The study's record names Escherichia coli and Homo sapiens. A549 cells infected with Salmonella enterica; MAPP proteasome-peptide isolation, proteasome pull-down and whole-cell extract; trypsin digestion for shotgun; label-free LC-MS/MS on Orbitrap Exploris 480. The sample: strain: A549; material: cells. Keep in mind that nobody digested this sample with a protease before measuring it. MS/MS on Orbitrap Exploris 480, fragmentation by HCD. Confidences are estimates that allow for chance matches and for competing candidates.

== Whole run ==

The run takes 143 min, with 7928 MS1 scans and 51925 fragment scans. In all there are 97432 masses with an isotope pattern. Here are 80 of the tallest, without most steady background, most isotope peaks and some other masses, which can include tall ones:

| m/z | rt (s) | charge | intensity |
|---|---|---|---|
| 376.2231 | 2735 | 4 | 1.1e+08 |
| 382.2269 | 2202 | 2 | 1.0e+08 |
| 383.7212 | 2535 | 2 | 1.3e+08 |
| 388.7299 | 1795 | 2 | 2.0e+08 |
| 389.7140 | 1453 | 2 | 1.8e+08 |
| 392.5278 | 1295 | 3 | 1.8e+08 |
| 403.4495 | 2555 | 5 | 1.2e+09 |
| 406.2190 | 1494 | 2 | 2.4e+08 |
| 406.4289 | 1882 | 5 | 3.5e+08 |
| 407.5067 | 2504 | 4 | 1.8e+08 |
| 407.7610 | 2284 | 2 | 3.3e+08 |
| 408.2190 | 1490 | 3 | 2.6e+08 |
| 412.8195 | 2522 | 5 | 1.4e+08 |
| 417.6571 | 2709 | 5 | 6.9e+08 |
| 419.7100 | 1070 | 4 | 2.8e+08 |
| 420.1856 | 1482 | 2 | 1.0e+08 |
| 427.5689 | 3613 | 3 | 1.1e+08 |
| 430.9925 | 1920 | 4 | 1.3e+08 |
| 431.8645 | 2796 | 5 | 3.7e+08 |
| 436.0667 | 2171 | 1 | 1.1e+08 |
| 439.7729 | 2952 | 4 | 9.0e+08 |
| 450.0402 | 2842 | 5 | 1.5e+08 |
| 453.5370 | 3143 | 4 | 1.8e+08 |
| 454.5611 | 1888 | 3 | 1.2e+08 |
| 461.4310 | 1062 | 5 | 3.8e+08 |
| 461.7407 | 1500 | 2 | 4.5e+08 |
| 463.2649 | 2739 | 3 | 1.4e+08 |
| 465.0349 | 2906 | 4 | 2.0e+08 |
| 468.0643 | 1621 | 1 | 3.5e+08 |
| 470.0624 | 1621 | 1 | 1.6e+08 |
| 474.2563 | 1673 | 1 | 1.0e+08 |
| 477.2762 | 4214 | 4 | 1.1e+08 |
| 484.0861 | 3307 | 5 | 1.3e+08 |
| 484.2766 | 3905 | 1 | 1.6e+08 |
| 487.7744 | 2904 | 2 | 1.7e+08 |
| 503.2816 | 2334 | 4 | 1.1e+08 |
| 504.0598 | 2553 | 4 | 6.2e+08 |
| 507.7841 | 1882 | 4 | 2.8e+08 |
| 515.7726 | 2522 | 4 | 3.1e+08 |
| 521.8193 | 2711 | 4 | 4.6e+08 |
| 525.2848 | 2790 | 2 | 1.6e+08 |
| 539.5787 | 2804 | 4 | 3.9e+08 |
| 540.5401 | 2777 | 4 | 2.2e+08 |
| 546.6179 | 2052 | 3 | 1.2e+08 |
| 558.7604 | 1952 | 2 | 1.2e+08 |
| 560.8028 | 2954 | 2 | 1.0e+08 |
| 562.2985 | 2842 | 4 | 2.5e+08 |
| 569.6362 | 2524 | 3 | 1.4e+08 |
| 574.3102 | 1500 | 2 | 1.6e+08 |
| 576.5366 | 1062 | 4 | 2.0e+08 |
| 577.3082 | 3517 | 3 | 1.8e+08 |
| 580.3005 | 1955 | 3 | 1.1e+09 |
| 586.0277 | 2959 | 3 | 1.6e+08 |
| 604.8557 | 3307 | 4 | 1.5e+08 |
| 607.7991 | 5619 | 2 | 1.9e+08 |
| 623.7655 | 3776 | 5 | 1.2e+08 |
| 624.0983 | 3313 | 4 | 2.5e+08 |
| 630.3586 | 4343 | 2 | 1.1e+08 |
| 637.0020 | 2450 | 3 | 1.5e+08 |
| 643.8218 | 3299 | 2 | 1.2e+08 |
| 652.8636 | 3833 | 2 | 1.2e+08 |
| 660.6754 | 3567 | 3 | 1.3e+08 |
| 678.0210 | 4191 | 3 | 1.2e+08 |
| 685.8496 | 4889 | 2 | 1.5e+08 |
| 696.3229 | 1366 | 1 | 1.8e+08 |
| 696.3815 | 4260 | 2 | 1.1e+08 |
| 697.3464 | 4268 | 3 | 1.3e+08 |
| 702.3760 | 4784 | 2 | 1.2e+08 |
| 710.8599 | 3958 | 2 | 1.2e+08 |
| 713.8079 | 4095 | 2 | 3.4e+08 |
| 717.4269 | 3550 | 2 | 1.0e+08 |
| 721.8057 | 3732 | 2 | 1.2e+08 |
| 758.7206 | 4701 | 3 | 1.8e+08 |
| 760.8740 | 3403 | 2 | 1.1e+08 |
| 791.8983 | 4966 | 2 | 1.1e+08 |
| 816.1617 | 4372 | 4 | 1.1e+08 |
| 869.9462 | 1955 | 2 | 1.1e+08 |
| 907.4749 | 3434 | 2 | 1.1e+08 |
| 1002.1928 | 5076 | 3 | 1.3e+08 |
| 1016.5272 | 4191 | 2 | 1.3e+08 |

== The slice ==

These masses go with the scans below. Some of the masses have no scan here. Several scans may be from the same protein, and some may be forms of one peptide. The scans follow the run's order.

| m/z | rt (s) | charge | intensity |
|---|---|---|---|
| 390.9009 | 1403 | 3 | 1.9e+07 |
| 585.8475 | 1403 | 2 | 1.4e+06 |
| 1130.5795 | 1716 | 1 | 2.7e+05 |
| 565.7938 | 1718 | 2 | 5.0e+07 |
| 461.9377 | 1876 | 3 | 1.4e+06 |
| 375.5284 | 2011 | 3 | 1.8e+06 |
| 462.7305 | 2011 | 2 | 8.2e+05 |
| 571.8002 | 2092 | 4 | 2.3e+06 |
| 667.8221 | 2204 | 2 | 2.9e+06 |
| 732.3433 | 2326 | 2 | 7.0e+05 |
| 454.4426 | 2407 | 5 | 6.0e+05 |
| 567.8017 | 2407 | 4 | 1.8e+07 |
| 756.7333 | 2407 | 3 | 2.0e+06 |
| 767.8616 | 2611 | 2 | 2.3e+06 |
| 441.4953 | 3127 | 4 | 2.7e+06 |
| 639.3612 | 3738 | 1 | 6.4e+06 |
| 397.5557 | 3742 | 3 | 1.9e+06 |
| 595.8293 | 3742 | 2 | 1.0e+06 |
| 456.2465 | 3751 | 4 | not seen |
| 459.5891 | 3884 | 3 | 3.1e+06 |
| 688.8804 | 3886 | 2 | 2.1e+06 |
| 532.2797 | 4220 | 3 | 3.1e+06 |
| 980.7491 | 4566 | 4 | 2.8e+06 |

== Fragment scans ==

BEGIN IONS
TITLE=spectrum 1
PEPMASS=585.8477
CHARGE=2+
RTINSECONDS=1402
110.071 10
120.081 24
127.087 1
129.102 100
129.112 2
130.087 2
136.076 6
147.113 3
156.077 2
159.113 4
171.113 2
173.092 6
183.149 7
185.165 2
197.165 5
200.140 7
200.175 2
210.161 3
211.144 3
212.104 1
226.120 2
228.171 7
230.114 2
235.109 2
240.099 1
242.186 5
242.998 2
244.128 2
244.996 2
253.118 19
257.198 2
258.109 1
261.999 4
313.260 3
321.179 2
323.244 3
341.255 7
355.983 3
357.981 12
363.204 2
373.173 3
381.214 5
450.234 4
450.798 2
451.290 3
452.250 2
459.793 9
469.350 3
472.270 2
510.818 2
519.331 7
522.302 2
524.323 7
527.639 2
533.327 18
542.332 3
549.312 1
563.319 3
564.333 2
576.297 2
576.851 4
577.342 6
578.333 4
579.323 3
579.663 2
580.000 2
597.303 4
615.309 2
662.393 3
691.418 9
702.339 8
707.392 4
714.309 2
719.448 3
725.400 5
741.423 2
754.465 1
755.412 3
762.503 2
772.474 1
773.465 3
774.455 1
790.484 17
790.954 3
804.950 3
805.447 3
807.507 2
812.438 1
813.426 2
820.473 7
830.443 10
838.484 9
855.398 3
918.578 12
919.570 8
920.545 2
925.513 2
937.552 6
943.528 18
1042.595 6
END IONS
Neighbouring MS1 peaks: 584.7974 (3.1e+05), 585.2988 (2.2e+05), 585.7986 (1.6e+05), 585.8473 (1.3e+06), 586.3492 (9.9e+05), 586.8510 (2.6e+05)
Assigned peaks: imm. F at 120.08; imm. Y at 136.08; internal AK at 200.14; a2 at 200.18; b2-H2O at 210.16; b2-NH3 at 211.14; b2 at 228.17; y2-H2O at 235.11; internal IK at 242.19; y2 at 253.12; a3 at 313.26; b3-H2O at 323.24; b3 at 341.26; y3-H2O at 363.20; y3 at 381.21; internal KSYA at 450.23; y4 at 452.25; b8++ at 459.79; b4 at 469.35; y8++ at 472.27; b9-H2O++ at 524.32; b9++ at 533.33; y5-H2O at 597.30; y5 at 615.31; b6 at 719.45; b7-H2O at 772.47; b7-NH3 at 773.47; b7 at 790.48; y7-H2O at 812.44; y7 at 830.44; b8 at 918.58; y8-H2O at 925.51; y8 at 943.53; y9 at 1042.60
Shortlist:
* KVIKSYAKFS (confidence 99%)
Protein: 26S proteasome regulatory subunit 7 (PSMC2, P35998)

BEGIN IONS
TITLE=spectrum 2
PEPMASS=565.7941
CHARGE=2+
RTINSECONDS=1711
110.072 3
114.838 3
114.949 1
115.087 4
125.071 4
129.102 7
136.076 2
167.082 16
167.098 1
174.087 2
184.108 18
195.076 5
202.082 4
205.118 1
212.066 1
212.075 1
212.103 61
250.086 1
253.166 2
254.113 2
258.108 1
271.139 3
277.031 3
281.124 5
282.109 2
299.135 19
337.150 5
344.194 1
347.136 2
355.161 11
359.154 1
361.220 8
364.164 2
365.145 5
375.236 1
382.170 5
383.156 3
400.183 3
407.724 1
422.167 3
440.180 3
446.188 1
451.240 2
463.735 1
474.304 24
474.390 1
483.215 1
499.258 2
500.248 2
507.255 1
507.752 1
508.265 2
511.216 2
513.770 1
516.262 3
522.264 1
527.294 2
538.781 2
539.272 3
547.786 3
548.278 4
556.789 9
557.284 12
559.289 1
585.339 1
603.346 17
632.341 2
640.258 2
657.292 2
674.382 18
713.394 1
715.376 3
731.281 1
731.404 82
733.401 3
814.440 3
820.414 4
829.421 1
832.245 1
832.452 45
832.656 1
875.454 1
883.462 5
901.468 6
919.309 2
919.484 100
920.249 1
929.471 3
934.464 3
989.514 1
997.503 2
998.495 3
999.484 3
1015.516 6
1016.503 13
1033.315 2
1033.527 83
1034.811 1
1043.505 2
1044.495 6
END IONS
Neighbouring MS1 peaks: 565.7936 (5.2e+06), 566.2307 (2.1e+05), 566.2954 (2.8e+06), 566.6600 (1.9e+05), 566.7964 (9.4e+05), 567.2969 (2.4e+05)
Assigned peaks: internal NS-CO at 174.09; a2 at 184.11; b2-NH3 at 195.08; internal NS at 202.08; y2 at 205.12; b2 at 212.10; internal GAE at 258.11; a3 at 271.14; b3-H2O at 281.12; b3-NH3 at 282.11; b3 at 299.14; y3-NH3 at 344.19; internal TGAE at 359.15; y3 at 361.22; b4-H2O at 382.17; b4-NH3 at 383.16; b4 at 400.18; y8-H2O++ at 407.72; b5-NH3 at 440.18; y9-H2O++ at 451.24; b9++ at 463.74; y4 at 474.30; b10++ at 507.26; b10++ M+1 at 507.75; y10-H2O++ at 508.27; b6-NH3 at 511.22; precursor-H2O++ at 556.79; precursor-NH3++ at 557.28; y5-H2O at 585.34; y5 at 603.35; b7-NH3 at 640.26; y6 at 674.38; y7-H2O at 713.39; y7 at 731.40; y8-H2O at 814.44; y8 at 832.45; y9-H2O at 901.47; y9 at 919.48; y10-H2O at 1015.52; y10-NH3 at 1016.50; y10 at 1033.53
Shortlist:
* PNSTGAEIRSV (confidence 99%)
Protein: 26S proteasome regulatory subunit 7 (PSMC2, P35998)

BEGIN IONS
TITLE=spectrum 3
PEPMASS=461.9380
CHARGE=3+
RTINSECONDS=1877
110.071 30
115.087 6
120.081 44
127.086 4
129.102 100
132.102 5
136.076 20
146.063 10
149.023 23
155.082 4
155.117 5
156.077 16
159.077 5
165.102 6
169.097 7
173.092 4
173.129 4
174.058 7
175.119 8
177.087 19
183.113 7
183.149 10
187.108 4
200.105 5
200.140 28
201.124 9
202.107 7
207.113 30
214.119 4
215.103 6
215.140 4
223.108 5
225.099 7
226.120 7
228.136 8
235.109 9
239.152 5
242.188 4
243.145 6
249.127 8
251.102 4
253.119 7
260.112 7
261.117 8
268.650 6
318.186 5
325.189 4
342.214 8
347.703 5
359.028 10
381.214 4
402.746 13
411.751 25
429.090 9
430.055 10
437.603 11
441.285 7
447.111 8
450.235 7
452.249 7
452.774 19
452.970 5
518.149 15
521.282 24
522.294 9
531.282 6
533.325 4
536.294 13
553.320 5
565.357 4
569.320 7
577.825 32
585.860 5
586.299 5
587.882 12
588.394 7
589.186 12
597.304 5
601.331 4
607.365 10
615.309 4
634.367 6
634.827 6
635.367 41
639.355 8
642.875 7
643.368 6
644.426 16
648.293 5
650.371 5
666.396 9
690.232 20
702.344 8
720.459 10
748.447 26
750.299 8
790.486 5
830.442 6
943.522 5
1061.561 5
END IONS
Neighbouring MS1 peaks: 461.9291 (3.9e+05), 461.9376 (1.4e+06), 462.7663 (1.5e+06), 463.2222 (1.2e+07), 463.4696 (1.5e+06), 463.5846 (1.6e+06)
Compared with scan 1, this peptide measures about 213.11 Da heavier. Recurring here: scan 1's y2, y3, y4, y5, y7 and y8. Shifted by that mass: scan 1's b2 to 441.29 (b4 here).
Assigned peaks: imm. F at 120.08; imm. Y at 136.08; b2 at 214.12; y2-H2O at 235.11; y2 at 253.12; b3-NH3 at 325.19; b3 at 342.21; y3 at 381.21; b4 at 441.29; y4 at 452.25; y5-H2O at 597.30; y5 at 615.31; y11-NH3++ at 634.37; y11++ at 642.88; y6 at 702.34; y7 at 830.44; y8 at 943.52
Shortlist:
* VNKVIKSYAKFS (confidence 90%)
Protein: 26S proteasome regulatory subunit 7 (PSMC2, P35998)

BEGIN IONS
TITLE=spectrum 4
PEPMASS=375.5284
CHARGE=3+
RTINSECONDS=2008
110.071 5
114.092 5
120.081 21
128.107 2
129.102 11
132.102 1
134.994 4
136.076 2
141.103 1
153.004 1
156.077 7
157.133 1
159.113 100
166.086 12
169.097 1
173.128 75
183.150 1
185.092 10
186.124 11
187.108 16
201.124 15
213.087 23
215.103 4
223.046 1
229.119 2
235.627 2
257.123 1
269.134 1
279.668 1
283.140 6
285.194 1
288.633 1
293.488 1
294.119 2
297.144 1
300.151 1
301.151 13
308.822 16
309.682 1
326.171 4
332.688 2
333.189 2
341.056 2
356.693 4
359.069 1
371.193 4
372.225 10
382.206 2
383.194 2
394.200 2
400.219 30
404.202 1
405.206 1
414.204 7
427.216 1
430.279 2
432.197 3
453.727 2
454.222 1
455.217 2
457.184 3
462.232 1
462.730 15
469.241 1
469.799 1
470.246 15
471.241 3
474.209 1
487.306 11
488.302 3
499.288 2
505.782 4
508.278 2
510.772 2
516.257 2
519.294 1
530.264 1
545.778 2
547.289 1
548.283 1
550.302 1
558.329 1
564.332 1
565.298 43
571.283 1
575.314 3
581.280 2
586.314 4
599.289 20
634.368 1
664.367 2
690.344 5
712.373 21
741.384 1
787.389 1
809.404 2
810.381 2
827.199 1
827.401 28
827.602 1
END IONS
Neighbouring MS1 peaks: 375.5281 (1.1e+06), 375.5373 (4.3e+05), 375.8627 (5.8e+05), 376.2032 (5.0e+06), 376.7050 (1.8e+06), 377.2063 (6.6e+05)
Assigned peaks: imm. H at 110.07; y1 at 156.08; a2 at 173.13; b2 at 201.12; y4++ at 235.63; y2 at 257.12; y5++ at 300.15; y8+++ at 308.82; internal LPD at 326.17; y6++ at 356.69; y7++ at 414.20; y8-H2O++ at 453.73; internal PDLE at 455.22; y8++ at 462.73; y4 at 470.25; b5-H2O at 508.28; y5-H2O at 581.28; y5 at 599.29; y6 at 712.37; y7-NH3 at 810.38; y7 at 827.40
Shortlist:
* SLPDLEGRTH (confidence 99%)
Protein: 26S proteasome regulatory subunit 7 (PSMC2, P35998)

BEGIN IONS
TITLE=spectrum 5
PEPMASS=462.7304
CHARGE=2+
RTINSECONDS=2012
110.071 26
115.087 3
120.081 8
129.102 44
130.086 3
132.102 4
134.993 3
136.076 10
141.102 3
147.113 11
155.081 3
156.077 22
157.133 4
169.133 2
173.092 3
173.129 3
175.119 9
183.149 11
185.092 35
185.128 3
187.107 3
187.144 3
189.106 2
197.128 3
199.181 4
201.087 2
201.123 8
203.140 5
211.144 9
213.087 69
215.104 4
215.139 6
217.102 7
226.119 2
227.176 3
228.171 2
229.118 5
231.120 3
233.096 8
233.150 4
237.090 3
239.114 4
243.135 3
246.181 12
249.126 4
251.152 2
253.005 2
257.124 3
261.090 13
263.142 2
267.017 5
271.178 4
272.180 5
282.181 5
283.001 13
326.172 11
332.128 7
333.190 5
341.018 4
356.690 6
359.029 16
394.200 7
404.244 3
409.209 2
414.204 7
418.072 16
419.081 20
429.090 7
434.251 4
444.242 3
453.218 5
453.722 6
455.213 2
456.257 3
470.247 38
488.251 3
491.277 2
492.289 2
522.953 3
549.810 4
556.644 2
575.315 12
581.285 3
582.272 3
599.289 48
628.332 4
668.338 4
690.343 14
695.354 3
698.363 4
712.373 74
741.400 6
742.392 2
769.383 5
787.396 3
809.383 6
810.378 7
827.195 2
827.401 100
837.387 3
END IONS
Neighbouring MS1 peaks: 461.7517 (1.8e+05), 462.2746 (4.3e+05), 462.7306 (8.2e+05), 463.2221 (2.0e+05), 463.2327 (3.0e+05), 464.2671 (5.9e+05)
Compared with scan 4, this peptide measures about 200.12 Da lighter. Recurring here: scan 4's y1, y2, y4, y5, y6, y6++, y7 and y7++.
Assigned peaks: imm. H at 110.07; y1 at 156.08; a2 at 185.09; internal DL-CO at 201.12; b2 at 213.09; internal LE-CO at 215.14; internal DL at 229.12; y2-H2O at 239.11; internal LE at 243.14; y2 at 257.12; b3 at 326.17; y6++ at 356.69; y7++ at 414.20; y4-NH3 at 453.22; precursor-H2O++ at 453.72; b4 at 455.21; internal LEGR at 456.26; y4 at 470.25; y5-H2O at 581.29; y5 at 599.29; b6 at 668.34; y6 at 712.37; b7 at 769.38; y7-H2O at 809.38; y7-NH3 at 810.38; y7 at 827.40
Shortlist:
* PDLEGRTH (confidence 99%)
Protein: 26S proteasome regulatory subunit 7 (PSMC2, P35998)

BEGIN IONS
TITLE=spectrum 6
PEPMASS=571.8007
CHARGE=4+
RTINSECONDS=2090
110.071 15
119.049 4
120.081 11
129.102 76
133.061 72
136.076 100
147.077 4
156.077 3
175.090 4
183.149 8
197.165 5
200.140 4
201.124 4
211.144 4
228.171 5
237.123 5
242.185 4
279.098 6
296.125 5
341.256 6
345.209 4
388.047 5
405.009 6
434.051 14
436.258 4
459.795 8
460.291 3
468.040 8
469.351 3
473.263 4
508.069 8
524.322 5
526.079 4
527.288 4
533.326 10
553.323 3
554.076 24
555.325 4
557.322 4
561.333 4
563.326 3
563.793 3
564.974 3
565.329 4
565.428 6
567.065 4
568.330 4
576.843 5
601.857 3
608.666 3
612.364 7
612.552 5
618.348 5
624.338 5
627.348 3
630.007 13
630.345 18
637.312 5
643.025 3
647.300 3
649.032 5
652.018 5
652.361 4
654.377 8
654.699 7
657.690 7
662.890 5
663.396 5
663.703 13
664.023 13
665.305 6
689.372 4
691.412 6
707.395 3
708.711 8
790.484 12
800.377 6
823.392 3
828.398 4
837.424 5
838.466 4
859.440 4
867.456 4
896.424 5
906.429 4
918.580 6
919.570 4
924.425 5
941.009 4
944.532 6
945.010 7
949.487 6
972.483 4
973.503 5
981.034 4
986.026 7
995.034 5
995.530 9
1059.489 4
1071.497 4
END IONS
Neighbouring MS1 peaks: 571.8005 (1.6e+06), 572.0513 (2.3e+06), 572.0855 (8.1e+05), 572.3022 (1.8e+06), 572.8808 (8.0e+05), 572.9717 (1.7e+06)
Compared with scan 1, this peptide measures about 1113.49 Da heavier. Shared peaks include that scan's b2, b3, b4, b7, b8, b8++ and b9++.
Assigned peaks: imm. F at 120.08; y1 at 133.06; imm. Y at 136.08; internal AK at 200.14; b2-NH3 at 211.14; b2 at 228.17; internal IK at 242.19; y2-NH3 at 279.10; y2 at 296.13; b3 at 341.26; b8++ at 459.80; b4 at 469.35; b9-H2O++ at 524.32; b9++ at 533.33; b10-NH3++ at 568.33; b10++ at 576.84; b11++ at 612.36; b16+++ at 630.01; b16+++ M+1 at 630.35; b12-NH3++ at 654.38; b12++ at 662.89; b12++ M+1 at 663.40; b17+++ at 663.70; b7 at 790.48; y7-CH4SO at 896.42; b8 at 918.58; y16++ at 972.48; b17-H2O++ at 986.03; b17++ at 995.03; b17++ M+1 at 995.53
Shortlist:
* KVIKSYAKFSATPRYM[Oxidation]TYN (confidence 99%)
Protein: 26S proteasome regulatory subunit 7 (PSMC2, P35998)

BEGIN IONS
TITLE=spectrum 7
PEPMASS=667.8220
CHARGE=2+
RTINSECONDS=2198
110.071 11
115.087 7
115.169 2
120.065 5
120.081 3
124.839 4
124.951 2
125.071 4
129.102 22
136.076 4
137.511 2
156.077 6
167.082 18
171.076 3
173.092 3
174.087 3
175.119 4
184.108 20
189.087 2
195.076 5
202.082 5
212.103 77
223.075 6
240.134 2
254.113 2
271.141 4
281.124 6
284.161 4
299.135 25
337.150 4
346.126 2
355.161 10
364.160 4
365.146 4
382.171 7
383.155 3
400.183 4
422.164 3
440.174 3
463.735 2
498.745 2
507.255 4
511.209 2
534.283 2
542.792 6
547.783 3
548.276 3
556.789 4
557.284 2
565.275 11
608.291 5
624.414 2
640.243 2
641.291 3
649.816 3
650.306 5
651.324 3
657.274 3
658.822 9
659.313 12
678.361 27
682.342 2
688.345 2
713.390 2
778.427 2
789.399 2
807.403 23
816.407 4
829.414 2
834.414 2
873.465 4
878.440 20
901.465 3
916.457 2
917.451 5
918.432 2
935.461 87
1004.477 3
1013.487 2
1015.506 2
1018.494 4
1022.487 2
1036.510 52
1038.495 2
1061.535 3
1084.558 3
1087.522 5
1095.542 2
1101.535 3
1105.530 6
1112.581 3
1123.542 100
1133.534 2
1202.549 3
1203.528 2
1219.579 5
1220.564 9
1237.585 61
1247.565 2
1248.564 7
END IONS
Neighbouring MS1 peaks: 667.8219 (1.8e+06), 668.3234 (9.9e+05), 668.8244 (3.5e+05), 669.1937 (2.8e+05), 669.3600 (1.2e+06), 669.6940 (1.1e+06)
Relative to scan 2, the neutral mass is about 204.06 Da heavier. The peaks in common include scan 2's b2, b3, b4, b9++ and b10++. Moved by the same mass: that scan's y3 to 565.28 (y5 here), y4 to 678.36 (y6 here), y5 to 807.40 (y7 here), y6 to 878.44 (y8 here), y7 to 935.46 (y9 here).
Assigned peaks: y1 at 120.07; internal ST-H2O at 171.08; internal NS-CO at 174.09; a2 at 184.11; internal ST at 189.09; b2-NH3 at 195.08; internal NS at 202.08; b2 at 212.10; y2 at 223.08; a3 at 271.14; b3-H2O at 281.12; b3 at 299.14; b4-H2O at 382.17; b4-NH3 at 383.16; b4 at 400.18; b5-NH3 at 440.17; b9++ at 463.74; b10-NH3++ at 498.75; b10++ at 507.26; b11-H2O++ at 547.78; b11-NH3++ at 548.28; b11++ at 556.79; y5 at 565.28; b12++ at 608.29; precursor-H2O++ at 658.82; precursor-NH3++ at 659.31; y6 at 678.36; y7-H2O at 789.40; y7 at 807.40; y8 at 878.44; y9-H2O at 917.45; y9-NH3 at 918.43; y9 at 935.46; y10-H2O at 1018.49; y10 at 1036.51; b11-NH3 at 1095.54; y11-H2O at 1105.53; y11 at 1123.54; y12-H2O at 1219.58; y12-NH3 at 1220.56; y12 at 1237.59
Shortlist:
* PNSTGAEIRSVCT (confidence 99%)
Protein: 26S proteasome regulatory subunit 7 (PSMC2, P35998)

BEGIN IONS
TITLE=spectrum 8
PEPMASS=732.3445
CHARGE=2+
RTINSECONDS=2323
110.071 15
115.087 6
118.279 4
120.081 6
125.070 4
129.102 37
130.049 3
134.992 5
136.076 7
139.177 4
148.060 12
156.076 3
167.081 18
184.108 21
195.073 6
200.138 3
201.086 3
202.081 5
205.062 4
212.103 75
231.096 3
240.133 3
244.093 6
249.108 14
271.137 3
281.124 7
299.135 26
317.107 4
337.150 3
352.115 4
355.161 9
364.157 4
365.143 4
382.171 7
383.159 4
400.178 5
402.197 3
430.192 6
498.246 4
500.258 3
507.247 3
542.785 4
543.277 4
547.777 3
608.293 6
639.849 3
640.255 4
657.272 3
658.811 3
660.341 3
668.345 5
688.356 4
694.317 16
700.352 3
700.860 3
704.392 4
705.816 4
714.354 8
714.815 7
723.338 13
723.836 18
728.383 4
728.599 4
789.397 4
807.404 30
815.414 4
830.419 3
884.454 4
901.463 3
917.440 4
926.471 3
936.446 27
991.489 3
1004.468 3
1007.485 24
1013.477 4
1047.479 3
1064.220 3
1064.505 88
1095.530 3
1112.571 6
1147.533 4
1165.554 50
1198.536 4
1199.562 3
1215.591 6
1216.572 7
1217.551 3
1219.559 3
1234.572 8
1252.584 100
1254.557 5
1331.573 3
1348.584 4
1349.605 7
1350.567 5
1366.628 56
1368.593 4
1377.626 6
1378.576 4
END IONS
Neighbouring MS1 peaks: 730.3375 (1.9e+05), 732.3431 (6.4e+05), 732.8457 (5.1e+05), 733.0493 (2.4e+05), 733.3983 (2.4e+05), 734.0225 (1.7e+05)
Compared with scan 7, the neutral mass is about 129.05 Da heavier. The peaks in common include scan 7's b2, b3, b4 and b12++. Moved by the same mass: that scan's y1 to 249.11 (y2 here), y2 to 352.12 (y3 here), y5 to 694.32 (y6 here), y6 to 807.40 (y7 here), y7 to 936.45 (y8 here).
Assigned peaks: y1-H2O at 130.05; y1 at 148.06; a2 at 184.11; b2-NH3 at 195.07; internal AE at 201.09; internal NS at 202.08; internal CT at 205.06; b2 at 212.10; y2-H2O at 231.10; y2 at 249.11; a3 at 271.14; b3-H2O at 281.12; b3 at 299.14; y3 at 352.12; b4-H2O at 382.17; b4-NH3 at 383.16; b4 at 400.18; b10-H2O++ at 498.25; b11-H2O++ at 547.78; b12++ at 608.29; b7-NH3 at 640.26; b13++ at 658.81; y6 at 694.32; precursor-H2O++ at 723.34; precursor-NH3++ at 723.84; y7-H2O at 789.40; y7 at 807.40; b9 at 926.47; y8 at 936.45; y9 at 1007.49; y10-NH3 at 1047.48; y10 at 1064.51; b11 at 1112.57; y11-H2O at 1147.53; y11 at 1165.55; b12 at 1215.59; y12-H2O at 1234.57; y12 at 1252.58; y13-NH3 at 1349.61; y13 at 1366.63
Shortlist:
* PNSTGAEIRSVCTE (confidence 99%)
Protein: 26S proteasome regulatory subunit 7 (PSMC2, P35998)

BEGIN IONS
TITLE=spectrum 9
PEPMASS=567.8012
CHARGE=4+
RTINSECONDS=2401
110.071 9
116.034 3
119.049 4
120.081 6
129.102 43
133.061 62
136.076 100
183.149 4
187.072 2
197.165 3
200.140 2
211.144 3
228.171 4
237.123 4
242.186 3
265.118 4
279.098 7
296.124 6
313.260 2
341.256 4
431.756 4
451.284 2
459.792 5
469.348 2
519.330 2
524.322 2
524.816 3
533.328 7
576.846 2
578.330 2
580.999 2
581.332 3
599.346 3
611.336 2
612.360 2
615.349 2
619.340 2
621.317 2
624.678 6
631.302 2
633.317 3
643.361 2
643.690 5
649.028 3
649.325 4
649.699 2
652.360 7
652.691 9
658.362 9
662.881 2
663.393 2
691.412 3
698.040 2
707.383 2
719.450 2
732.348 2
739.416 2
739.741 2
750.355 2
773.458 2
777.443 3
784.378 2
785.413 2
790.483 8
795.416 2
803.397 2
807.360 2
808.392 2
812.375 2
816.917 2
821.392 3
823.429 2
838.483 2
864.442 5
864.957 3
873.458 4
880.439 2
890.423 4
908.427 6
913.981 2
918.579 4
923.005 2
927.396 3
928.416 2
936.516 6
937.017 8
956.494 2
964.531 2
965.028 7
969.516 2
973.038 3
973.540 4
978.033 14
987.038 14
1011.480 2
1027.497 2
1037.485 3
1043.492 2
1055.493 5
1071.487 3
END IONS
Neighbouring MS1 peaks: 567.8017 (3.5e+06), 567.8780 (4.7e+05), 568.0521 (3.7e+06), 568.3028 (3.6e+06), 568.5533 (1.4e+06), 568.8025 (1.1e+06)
Against scan 6, the neutral mass is about 16.00 Da lighter. Recurring here: that scan's b8, b8++, b9++, b10++, b11++, b12++, y1 and y2. Shifted by that mass, divided by the ion's charge: scan 6's b16+++ to 624.68, b17++ to 987.04, b17+++ to 658.36.
Assigned peaks: y1-NH3 at 116.03; imm. F at 120.08; y1 at 133.06; imm. Y at 136.08; internal AK at 200.14; b2-NH3 at 211.14; b2 at 228.17; internal TY-CO at 237.12; internal IK at 242.19; internal TY at 265.12; y2-NH3 at 279.10; y2 at 296.12; a3 at 313.26; b3 at 341.26; b8-NH3++ at 451.28; b8++ at 459.79; b4 at 469.35; b9-H2O++ at 524.32; b9-NH3++ at 524.82; b9++ at 533.33; b10++ at 576.85; b15+++ at 581.00; b15+++ M+1 at 581.33; b11++ at 612.36; b16+++ at 624.68; b17+++ at 658.36; b12++ at 662.88; b6 at 719.45; b7-NH3 at 773.46; b7 at 790.48; internal PRYMTY at 812.38; b8 at 918.58; y7-NH3 at 927.40; b16++ at 936.52; b16++ M+1 at 937.02; b17-H2O++ at 978.03; b17++ at 987.04
Shortlist:
* KVIKSYAKFSATPRYMTYN (confidence 99%)
Protein: 26S proteasome regulatory subunit 7 (PSMC2, P35998)

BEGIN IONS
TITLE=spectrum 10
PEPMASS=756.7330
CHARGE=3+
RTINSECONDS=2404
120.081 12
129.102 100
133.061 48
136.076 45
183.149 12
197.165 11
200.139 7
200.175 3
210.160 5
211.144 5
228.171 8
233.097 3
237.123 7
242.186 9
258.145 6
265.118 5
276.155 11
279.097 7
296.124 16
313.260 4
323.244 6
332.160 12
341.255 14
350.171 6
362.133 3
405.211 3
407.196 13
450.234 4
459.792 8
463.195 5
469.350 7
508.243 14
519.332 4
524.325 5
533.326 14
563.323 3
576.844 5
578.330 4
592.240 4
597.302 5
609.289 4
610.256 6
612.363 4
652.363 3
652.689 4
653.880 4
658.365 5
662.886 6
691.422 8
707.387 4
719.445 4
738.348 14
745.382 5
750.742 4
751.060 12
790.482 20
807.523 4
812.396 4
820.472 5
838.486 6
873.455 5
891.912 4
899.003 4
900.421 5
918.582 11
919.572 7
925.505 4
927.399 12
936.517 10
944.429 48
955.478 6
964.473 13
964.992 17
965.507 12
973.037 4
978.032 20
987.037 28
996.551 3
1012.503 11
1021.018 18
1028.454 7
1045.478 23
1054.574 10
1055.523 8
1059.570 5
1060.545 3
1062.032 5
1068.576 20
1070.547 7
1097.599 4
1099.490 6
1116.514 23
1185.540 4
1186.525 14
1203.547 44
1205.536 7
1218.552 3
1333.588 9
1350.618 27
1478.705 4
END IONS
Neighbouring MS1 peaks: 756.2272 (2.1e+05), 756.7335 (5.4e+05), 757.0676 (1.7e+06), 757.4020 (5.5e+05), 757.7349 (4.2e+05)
Same neutral mass as scan 9, at another charge and at about the same time. Recurring here: that scan's b9++, b10++, b11++, b12++, b16++, b17++, y1 and y2.
Assigned peaks: imm. F at 120.08; y1 at 133.06; imm. Y at 136.08; internal AK at 200.14; a2 at 200.18; b2-H2O at 210.16; b2-NH3 at 211.14; b2 at 228.17; internal MT at 233.10; internal TY-CO at 237.12; internal IK at 242.19; internal TY at 265.12; y2-NH3 at 279.10; y2 at 296.12; a3 at 313.26; b3-H2O at 323.24; b3 at 341.26; internal FSAT at 407.20; internal KSYA at 450.23; b8++ at 459.79; b4 at 469.35; b9-H2O++ at 524.33; b9++ at 533.33; b10++ at 576.84; b11++ at 612.36; b12-H2O++ at 653.88; b12++ at 662.89; b6 at 719.45; precursor-NH3+++ at 751.06; b7 at 790.48; y15-NH3++ at 891.91; y15++ at 900.42; b8 at 918.58; y7-NH3 at 927.40; b16++ at 936.52; y7 at 944.43; y16++ at 964.47; b17-H2O++ at 978.03; b17++ at 987.04; y17-NH3++ at 1012.50; y17++ at 1021.02; y8-NH3 at 1028.45; y8 at 1045.48; b18-H2O++ at 1059.57; y18-NH3++ at 1062.03; b18++ at 1068.58; y18++ at 1070.55; y9-NH3 at 1099.49; y9 at 1116.51; y10-H2O at 1185.54; y10-NH3 at 1186.53; y10 at 1203.55; y11-NH3 at 1333.59; y11 at 1350.62; y12 at 1478.71
Shortlist:
* KVIKSYAKFSATPRYMTYN (confidence 99%)
Protein: 26S proteasome regulatory subunit 7 (PSMC2, P35998)

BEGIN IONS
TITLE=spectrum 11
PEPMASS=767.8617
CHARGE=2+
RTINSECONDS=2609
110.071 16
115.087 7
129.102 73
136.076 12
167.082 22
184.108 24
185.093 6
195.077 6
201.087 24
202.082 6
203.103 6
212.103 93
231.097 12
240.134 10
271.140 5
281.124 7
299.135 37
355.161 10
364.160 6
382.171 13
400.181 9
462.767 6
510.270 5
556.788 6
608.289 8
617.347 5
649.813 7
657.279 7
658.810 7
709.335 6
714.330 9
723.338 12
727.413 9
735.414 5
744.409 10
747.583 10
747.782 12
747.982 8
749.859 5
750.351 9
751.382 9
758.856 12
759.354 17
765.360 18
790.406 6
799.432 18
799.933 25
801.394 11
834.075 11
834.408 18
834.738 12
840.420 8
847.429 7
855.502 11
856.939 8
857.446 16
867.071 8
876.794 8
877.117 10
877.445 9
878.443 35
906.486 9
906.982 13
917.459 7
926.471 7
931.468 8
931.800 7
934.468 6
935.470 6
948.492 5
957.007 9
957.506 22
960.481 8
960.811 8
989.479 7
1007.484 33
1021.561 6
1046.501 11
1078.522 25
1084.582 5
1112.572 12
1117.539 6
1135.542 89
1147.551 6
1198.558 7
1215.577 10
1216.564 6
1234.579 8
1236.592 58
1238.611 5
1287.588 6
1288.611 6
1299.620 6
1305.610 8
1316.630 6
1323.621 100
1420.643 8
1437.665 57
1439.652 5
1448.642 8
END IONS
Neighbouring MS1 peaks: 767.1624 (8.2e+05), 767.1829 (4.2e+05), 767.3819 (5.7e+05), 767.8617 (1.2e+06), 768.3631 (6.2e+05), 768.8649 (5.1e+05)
Relative to scan 8, this peptide measures about 71.03 Da heavier. Recurring here: that scan's b2, b3, b4, b9, b11, b12 and b12++. Moved by the same mass: that scan's y6 to 765.36 (y7 here), y7 to 878.44 (y8 here), y8 to 1007.48 (y9 here), y9 to 1078.52 (y10 here), y10 to 1135.54 (y11 here).
Assigned peaks: a2 at 184.11; b2-NH3 at 195.08; y2-H2O at 201.09; internal NS at 202.08; internal TE-CO at 203.10; b2 at 212.10; internal TE at 231.10; a3 at 271.14; b3-H2O at 281.12; b3 at 299.14; b4-H2O at 382.17; b4 at 400.18; b11++ at 556.79; b12++ at 608.29; b13-H2O++ at 649.81; b7 at 657.28; b14-H2O++ at 714.33; b14++ at 723.34; precursor-H2O++ at 758.86; precursor-NH3++ at 759.35; y7 at 765.36; y8 at 878.44; b9 at 926.47; y9-H2O at 989.48; y9 at 1007.48; y10 at 1078.52; a11 at 1084.58; b11 at 1112.57; y11-H2O at 1117.54; y11 at 1135.54; b12-NH3 at 1198.56; b12 at 1215.58; y12 at 1236.59; y13-H2O at 1305.61; b13 at 1316.63; y13 at 1323.62; y14-NH3 at 1420.64; y14 at 1437.67
Shortlist:
* PNSTGAEIRSVCTEA (confidence 99%)
Protein: 26S proteasome regulatory subunit 7 (PSMC2, P35998)

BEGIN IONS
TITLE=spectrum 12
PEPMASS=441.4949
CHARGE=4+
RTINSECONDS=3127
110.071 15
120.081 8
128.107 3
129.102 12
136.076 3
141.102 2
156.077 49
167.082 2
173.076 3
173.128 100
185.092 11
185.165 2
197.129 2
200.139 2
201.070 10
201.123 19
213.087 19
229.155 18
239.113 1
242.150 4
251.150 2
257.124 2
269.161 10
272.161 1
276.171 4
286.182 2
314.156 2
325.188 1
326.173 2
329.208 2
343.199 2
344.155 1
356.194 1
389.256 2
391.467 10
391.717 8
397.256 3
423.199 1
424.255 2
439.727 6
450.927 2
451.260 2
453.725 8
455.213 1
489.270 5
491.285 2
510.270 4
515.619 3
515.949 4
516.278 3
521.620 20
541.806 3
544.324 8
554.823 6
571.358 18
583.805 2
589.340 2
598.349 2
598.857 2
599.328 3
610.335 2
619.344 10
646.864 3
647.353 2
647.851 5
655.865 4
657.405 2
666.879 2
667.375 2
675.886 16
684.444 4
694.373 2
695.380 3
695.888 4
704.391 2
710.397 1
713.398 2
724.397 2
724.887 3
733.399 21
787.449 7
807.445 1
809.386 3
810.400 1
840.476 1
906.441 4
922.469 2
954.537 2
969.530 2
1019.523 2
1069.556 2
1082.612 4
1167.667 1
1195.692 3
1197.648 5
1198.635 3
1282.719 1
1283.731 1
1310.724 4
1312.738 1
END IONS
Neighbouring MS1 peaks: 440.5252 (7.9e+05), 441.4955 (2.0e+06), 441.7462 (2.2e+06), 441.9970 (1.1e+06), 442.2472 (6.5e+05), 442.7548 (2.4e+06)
Compared with scan 4, the neutral mass is about 638.39 Da heavier. Shared peaks include that scan's b2 and y1. Moved by the same mass, divided by the ion's charge: that scan's y4++ to 554.82 (y9++ here), y5++ to 619.34 (y10++ here), y6++ to 675.89 (y11++ here), y7++ to 733.40 (y12++ here), y8+++ to 521.62 (y13+++ here).
Assigned peaks: imm. H at 110.07; imm. F at 120.08; y1 at 156.08; a2 at 173.13; internal PD-CO at 185.09; b2 at 201.12; internal PD at 213.09; internal TH at 239.11; y2-H2O at 251.15; y2 at 269.16; internal FK at 276.17; internal LPD at 326.17; y5++ at 329.21; internal IFK at 389.26; y13++++ at 391.47; y13++++ M+1 at 391.72; y3 at 397.26; y11+++ at 450.93; y11+++ M+1 at 451.26; internal PDLE at 455.21; y12+++ at 489.27; y13+++ at 521.62; y4 at 544.32; y9++ at 554.82; y10++ at 619.34; y5 at 657.41; y11-H2O++ at 666.88; y11-NH3++ at 667.38; y11++ at 675.89; y12-H2O++ at 724.40; y12-NH3++ at 724.89; y12++ at 733.40
Shortlist:
* SLPDLEGRTHIFKIH (confidence 99%)
Protein: 26S proteasome regulatory subunit 7 (PSMC2, P35998)

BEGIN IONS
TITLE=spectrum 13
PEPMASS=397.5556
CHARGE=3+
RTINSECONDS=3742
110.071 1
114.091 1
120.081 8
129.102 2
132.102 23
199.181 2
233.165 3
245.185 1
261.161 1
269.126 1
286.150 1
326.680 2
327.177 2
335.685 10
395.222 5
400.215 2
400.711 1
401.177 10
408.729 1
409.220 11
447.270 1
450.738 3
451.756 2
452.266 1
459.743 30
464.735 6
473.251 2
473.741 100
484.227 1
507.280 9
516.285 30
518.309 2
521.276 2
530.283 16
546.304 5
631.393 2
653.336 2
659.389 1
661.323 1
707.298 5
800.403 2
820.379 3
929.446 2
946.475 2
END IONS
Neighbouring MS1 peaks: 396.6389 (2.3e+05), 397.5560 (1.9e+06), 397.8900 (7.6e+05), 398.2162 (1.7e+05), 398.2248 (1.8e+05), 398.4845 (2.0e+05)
Assigned peaks: y1-H2O at 114.09; imm. F at 120.08; y1 at 132.10; y2 at 245.19; b2-NH3 at 269.13; b2 at 286.15; b5-H2O++ at 326.68; b5++ at 335.69; b6-H2O++ at 400.22; b6-NH3++ at 400.71; b3 at 401.18; b6++ at 409.22; b7-H2O++ at 464.74; b7++ at 473.74; b8-H2O++ at 521.28; b8++ at 530.28; internal IRFE at 546.30; b5-NH3 at 653.34; y5-H2O at 659.39; b6-NH3 at 800.40; b7-NH3 at 929.45; b7 at 946.48
Shortlist:
* ERDIRFELL (confidence 99%)
Protein: 26S proteasome regulatory subunit 7 (PSMC2, P35998)

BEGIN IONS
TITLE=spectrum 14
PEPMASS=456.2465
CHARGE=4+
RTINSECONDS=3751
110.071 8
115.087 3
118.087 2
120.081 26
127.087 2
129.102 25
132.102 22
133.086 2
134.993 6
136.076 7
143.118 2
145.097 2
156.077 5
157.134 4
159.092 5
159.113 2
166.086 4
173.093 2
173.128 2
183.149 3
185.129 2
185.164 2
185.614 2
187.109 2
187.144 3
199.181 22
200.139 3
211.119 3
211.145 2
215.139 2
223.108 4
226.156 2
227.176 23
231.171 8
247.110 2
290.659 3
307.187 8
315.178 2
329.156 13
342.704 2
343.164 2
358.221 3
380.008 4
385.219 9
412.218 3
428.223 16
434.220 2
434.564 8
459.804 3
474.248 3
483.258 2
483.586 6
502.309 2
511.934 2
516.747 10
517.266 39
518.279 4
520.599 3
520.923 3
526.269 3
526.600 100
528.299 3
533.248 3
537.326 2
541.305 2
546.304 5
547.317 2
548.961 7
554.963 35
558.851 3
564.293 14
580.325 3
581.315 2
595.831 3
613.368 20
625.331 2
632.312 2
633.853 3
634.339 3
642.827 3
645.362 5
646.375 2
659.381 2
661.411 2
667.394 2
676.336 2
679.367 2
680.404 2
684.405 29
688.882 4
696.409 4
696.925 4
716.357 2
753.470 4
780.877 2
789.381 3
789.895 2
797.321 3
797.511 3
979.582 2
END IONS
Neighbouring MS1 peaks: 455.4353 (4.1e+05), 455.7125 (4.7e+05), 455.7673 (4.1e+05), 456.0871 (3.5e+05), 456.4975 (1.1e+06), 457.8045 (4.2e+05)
Assigned peaks: imm. F at 120.08; y1 at 132.10; b2-NH3 at 211.12; y2-H2O at 227.18; b3 at 315.18; internal VER at 385.22; b11+++ at 434.56; b12+++ at 483.59; b9++ at 516.75; b13+++ at 526.60; b5 at 533.25; internal IRFE at 546.30; b14+++ at 564.29; y9++ at 595.83; b6 at 632.31; b11-NH3++ at 642.83; y10++ at 645.36; y5-H2O at 659.38; y11++ at 688.88; b12-NH3++ at 716.36; b13-NH3++ at 780.88
Shortlist:
* ARSMSVERDIRFELL (confidence 99%)
Protein: 26S proteasome regulatory subunit 7 (PSMC2, P35998)

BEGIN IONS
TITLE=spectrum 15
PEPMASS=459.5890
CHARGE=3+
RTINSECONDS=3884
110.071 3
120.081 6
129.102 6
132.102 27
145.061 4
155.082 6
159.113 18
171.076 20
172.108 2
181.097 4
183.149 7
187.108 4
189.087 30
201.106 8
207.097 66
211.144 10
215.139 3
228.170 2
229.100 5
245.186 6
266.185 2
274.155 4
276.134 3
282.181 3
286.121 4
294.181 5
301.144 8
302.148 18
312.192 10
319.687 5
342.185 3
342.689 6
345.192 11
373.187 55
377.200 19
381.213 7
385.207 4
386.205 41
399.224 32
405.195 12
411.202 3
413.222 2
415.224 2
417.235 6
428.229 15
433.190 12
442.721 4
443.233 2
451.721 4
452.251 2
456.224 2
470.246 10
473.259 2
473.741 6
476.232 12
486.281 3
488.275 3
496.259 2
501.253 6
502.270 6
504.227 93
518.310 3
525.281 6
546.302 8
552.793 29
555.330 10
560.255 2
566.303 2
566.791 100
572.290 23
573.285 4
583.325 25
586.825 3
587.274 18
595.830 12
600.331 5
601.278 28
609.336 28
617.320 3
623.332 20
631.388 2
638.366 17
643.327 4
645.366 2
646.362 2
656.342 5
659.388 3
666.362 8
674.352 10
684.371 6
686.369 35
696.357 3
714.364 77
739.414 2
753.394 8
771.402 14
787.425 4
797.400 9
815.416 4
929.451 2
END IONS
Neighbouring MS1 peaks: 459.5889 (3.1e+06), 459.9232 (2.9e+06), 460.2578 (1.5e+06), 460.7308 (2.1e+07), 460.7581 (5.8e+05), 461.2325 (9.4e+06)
Against scan 13, the neutral mass is about 186.10 Da heavier. The peaks in common include that scan's y1 and y2. Shifted by that mass, divided by the ion's charge: scan 13's b3 to 587.27 (b5 here), b6++ to 502.27 (b8++ here), b7++ to 566.79 (b9++ here), b8++ to 623.33 (b10++ here).
Assigned peaks: imm. F at 120.08; y1 at 132.10; a2 at 159.11; b2 at 187.11; y2 at 245.19; b8++ at 502.27; b9++ at 566.79; y9-H2O++ at 586.83; b5 at 587.27; y9++ at 595.83; b10++ at 623.33; y10++ at 645.37; y5-H2O at 659.39
Shortlist:
* SVERDIRFELL (confidence 99%)
Protein: 26S proteasome regulatory subunit 7 (PSMC2, P35998)

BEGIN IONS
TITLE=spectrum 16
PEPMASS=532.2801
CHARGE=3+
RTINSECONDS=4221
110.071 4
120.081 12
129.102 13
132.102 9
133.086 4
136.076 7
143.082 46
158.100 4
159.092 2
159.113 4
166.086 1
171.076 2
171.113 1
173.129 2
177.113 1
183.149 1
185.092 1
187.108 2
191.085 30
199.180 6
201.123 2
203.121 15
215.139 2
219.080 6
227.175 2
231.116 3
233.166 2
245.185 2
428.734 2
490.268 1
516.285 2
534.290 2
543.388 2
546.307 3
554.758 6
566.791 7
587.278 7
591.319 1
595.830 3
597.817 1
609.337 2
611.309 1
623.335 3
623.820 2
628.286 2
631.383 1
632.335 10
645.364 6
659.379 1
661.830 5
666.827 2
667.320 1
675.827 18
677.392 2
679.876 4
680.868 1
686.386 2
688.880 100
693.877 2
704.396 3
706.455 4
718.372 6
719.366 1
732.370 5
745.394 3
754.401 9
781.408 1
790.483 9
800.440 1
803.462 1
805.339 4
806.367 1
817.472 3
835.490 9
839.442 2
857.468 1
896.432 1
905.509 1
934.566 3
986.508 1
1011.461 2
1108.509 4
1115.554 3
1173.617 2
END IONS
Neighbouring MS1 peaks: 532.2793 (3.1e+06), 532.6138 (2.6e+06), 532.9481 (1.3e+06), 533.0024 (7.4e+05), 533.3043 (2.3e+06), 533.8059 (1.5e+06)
Relative to scan 15, the neutral mass is about 218.07 Da heavier. Shared peaks include that scan's y1, y2, y9++ and y10++. Moved by the same mass, divided by the ion's charge: that scan's b8++ to 611.31 (b10++ here), b9++ to 675.83 (b11++ here), b10++ to 732.37 (b12++ here).
Assigned peaks: imm. F at 120.08; y1 at 132.10; internal SV-CO at 159.11; internal SV at 187.11; a2 at 191.09; b2 at 219.08; y2-H2O at 227.18; y2 at 245.19; internal IRFE at 546.31; y9++ at 595.83; b10++ at 611.31; y10++ at 645.36; b11-H2O++ at 666.83; b11-NH3++ at 667.32; b11++ at 675.83; y5 at 677.39; y11-H2O++ at 679.88; y11++ at 688.88; b12++ at 732.37; y12-H2O++ at 745.39; y12++ at 754.40; y6 at 790.48; y7 at 905.51; y9-NH3 at 1173.62
Shortlist:
* SMSVERDIRFELL (confidence 99%)
Protein: 26S proteasome regulatory subunit 7 (PSMC2, P35998)

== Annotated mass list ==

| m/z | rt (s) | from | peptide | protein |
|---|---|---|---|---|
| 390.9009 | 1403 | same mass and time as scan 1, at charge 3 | KVIKSYAKFS | PSMC2 |
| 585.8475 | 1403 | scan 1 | KVIKSYAKFS | PSMC2 |
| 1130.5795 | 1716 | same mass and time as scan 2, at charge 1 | PNSTGAEIRSV | PSMC2 |
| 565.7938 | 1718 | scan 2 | PNSTGAEIRSV | PSMC2 |
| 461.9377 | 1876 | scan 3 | VNKVIKSYAKFS | PSMC2 |
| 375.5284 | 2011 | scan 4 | SLPDLEGRTH | PSMC2 |
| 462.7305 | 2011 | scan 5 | PDLEGRTH | PSMC2 |
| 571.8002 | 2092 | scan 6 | KVIKSYAKFSATPRYM[Oxidation]TYN | PSMC2 |
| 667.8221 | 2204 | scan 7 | PNSTGAEIRSVCT | PSMC2 |
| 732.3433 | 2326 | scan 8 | PNSTGAEIRSVCTE | PSMC2 |
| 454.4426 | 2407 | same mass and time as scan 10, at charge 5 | KVIKSYAKFSATPRYMTYN | PSMC2 |
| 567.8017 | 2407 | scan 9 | KVIKSYAKFSATPRYMTYN | PSMC2 |
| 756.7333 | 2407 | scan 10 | KVIKSYAKFSATPRYMTYN | PSMC2 |
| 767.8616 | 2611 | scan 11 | PNSTGAEIRSVCTEA | PSMC2 |
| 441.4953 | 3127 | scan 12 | SLPDLEGRTHIFKIH | PSMC2 |
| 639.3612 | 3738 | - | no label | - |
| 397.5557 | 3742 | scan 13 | ERDIRFELL | PSMC2 |
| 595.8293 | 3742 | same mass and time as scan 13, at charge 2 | ERDIRFELL | PSMC2 |
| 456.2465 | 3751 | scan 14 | ARSMSVERDIRFELL | PSMC2 |
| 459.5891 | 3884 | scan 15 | SVERDIRFELL | PSMC2 |
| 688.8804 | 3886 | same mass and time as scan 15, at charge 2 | SVERDIRFELL | PSMC2 |
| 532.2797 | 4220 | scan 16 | SMSVERDIRFELL | PSMC2 |
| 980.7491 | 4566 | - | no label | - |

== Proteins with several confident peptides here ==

- Scans 1, 2, 3, 4, 5, 6, 7, 8, 9, 10, 11, 12, 13, 14, 15 and 16: 14 peptides of 26S proteasome regulatory subunit 7 (PSMC2, P35998). These scans cover residues 344-373, 378-392 and 413-433 of its 433 residues.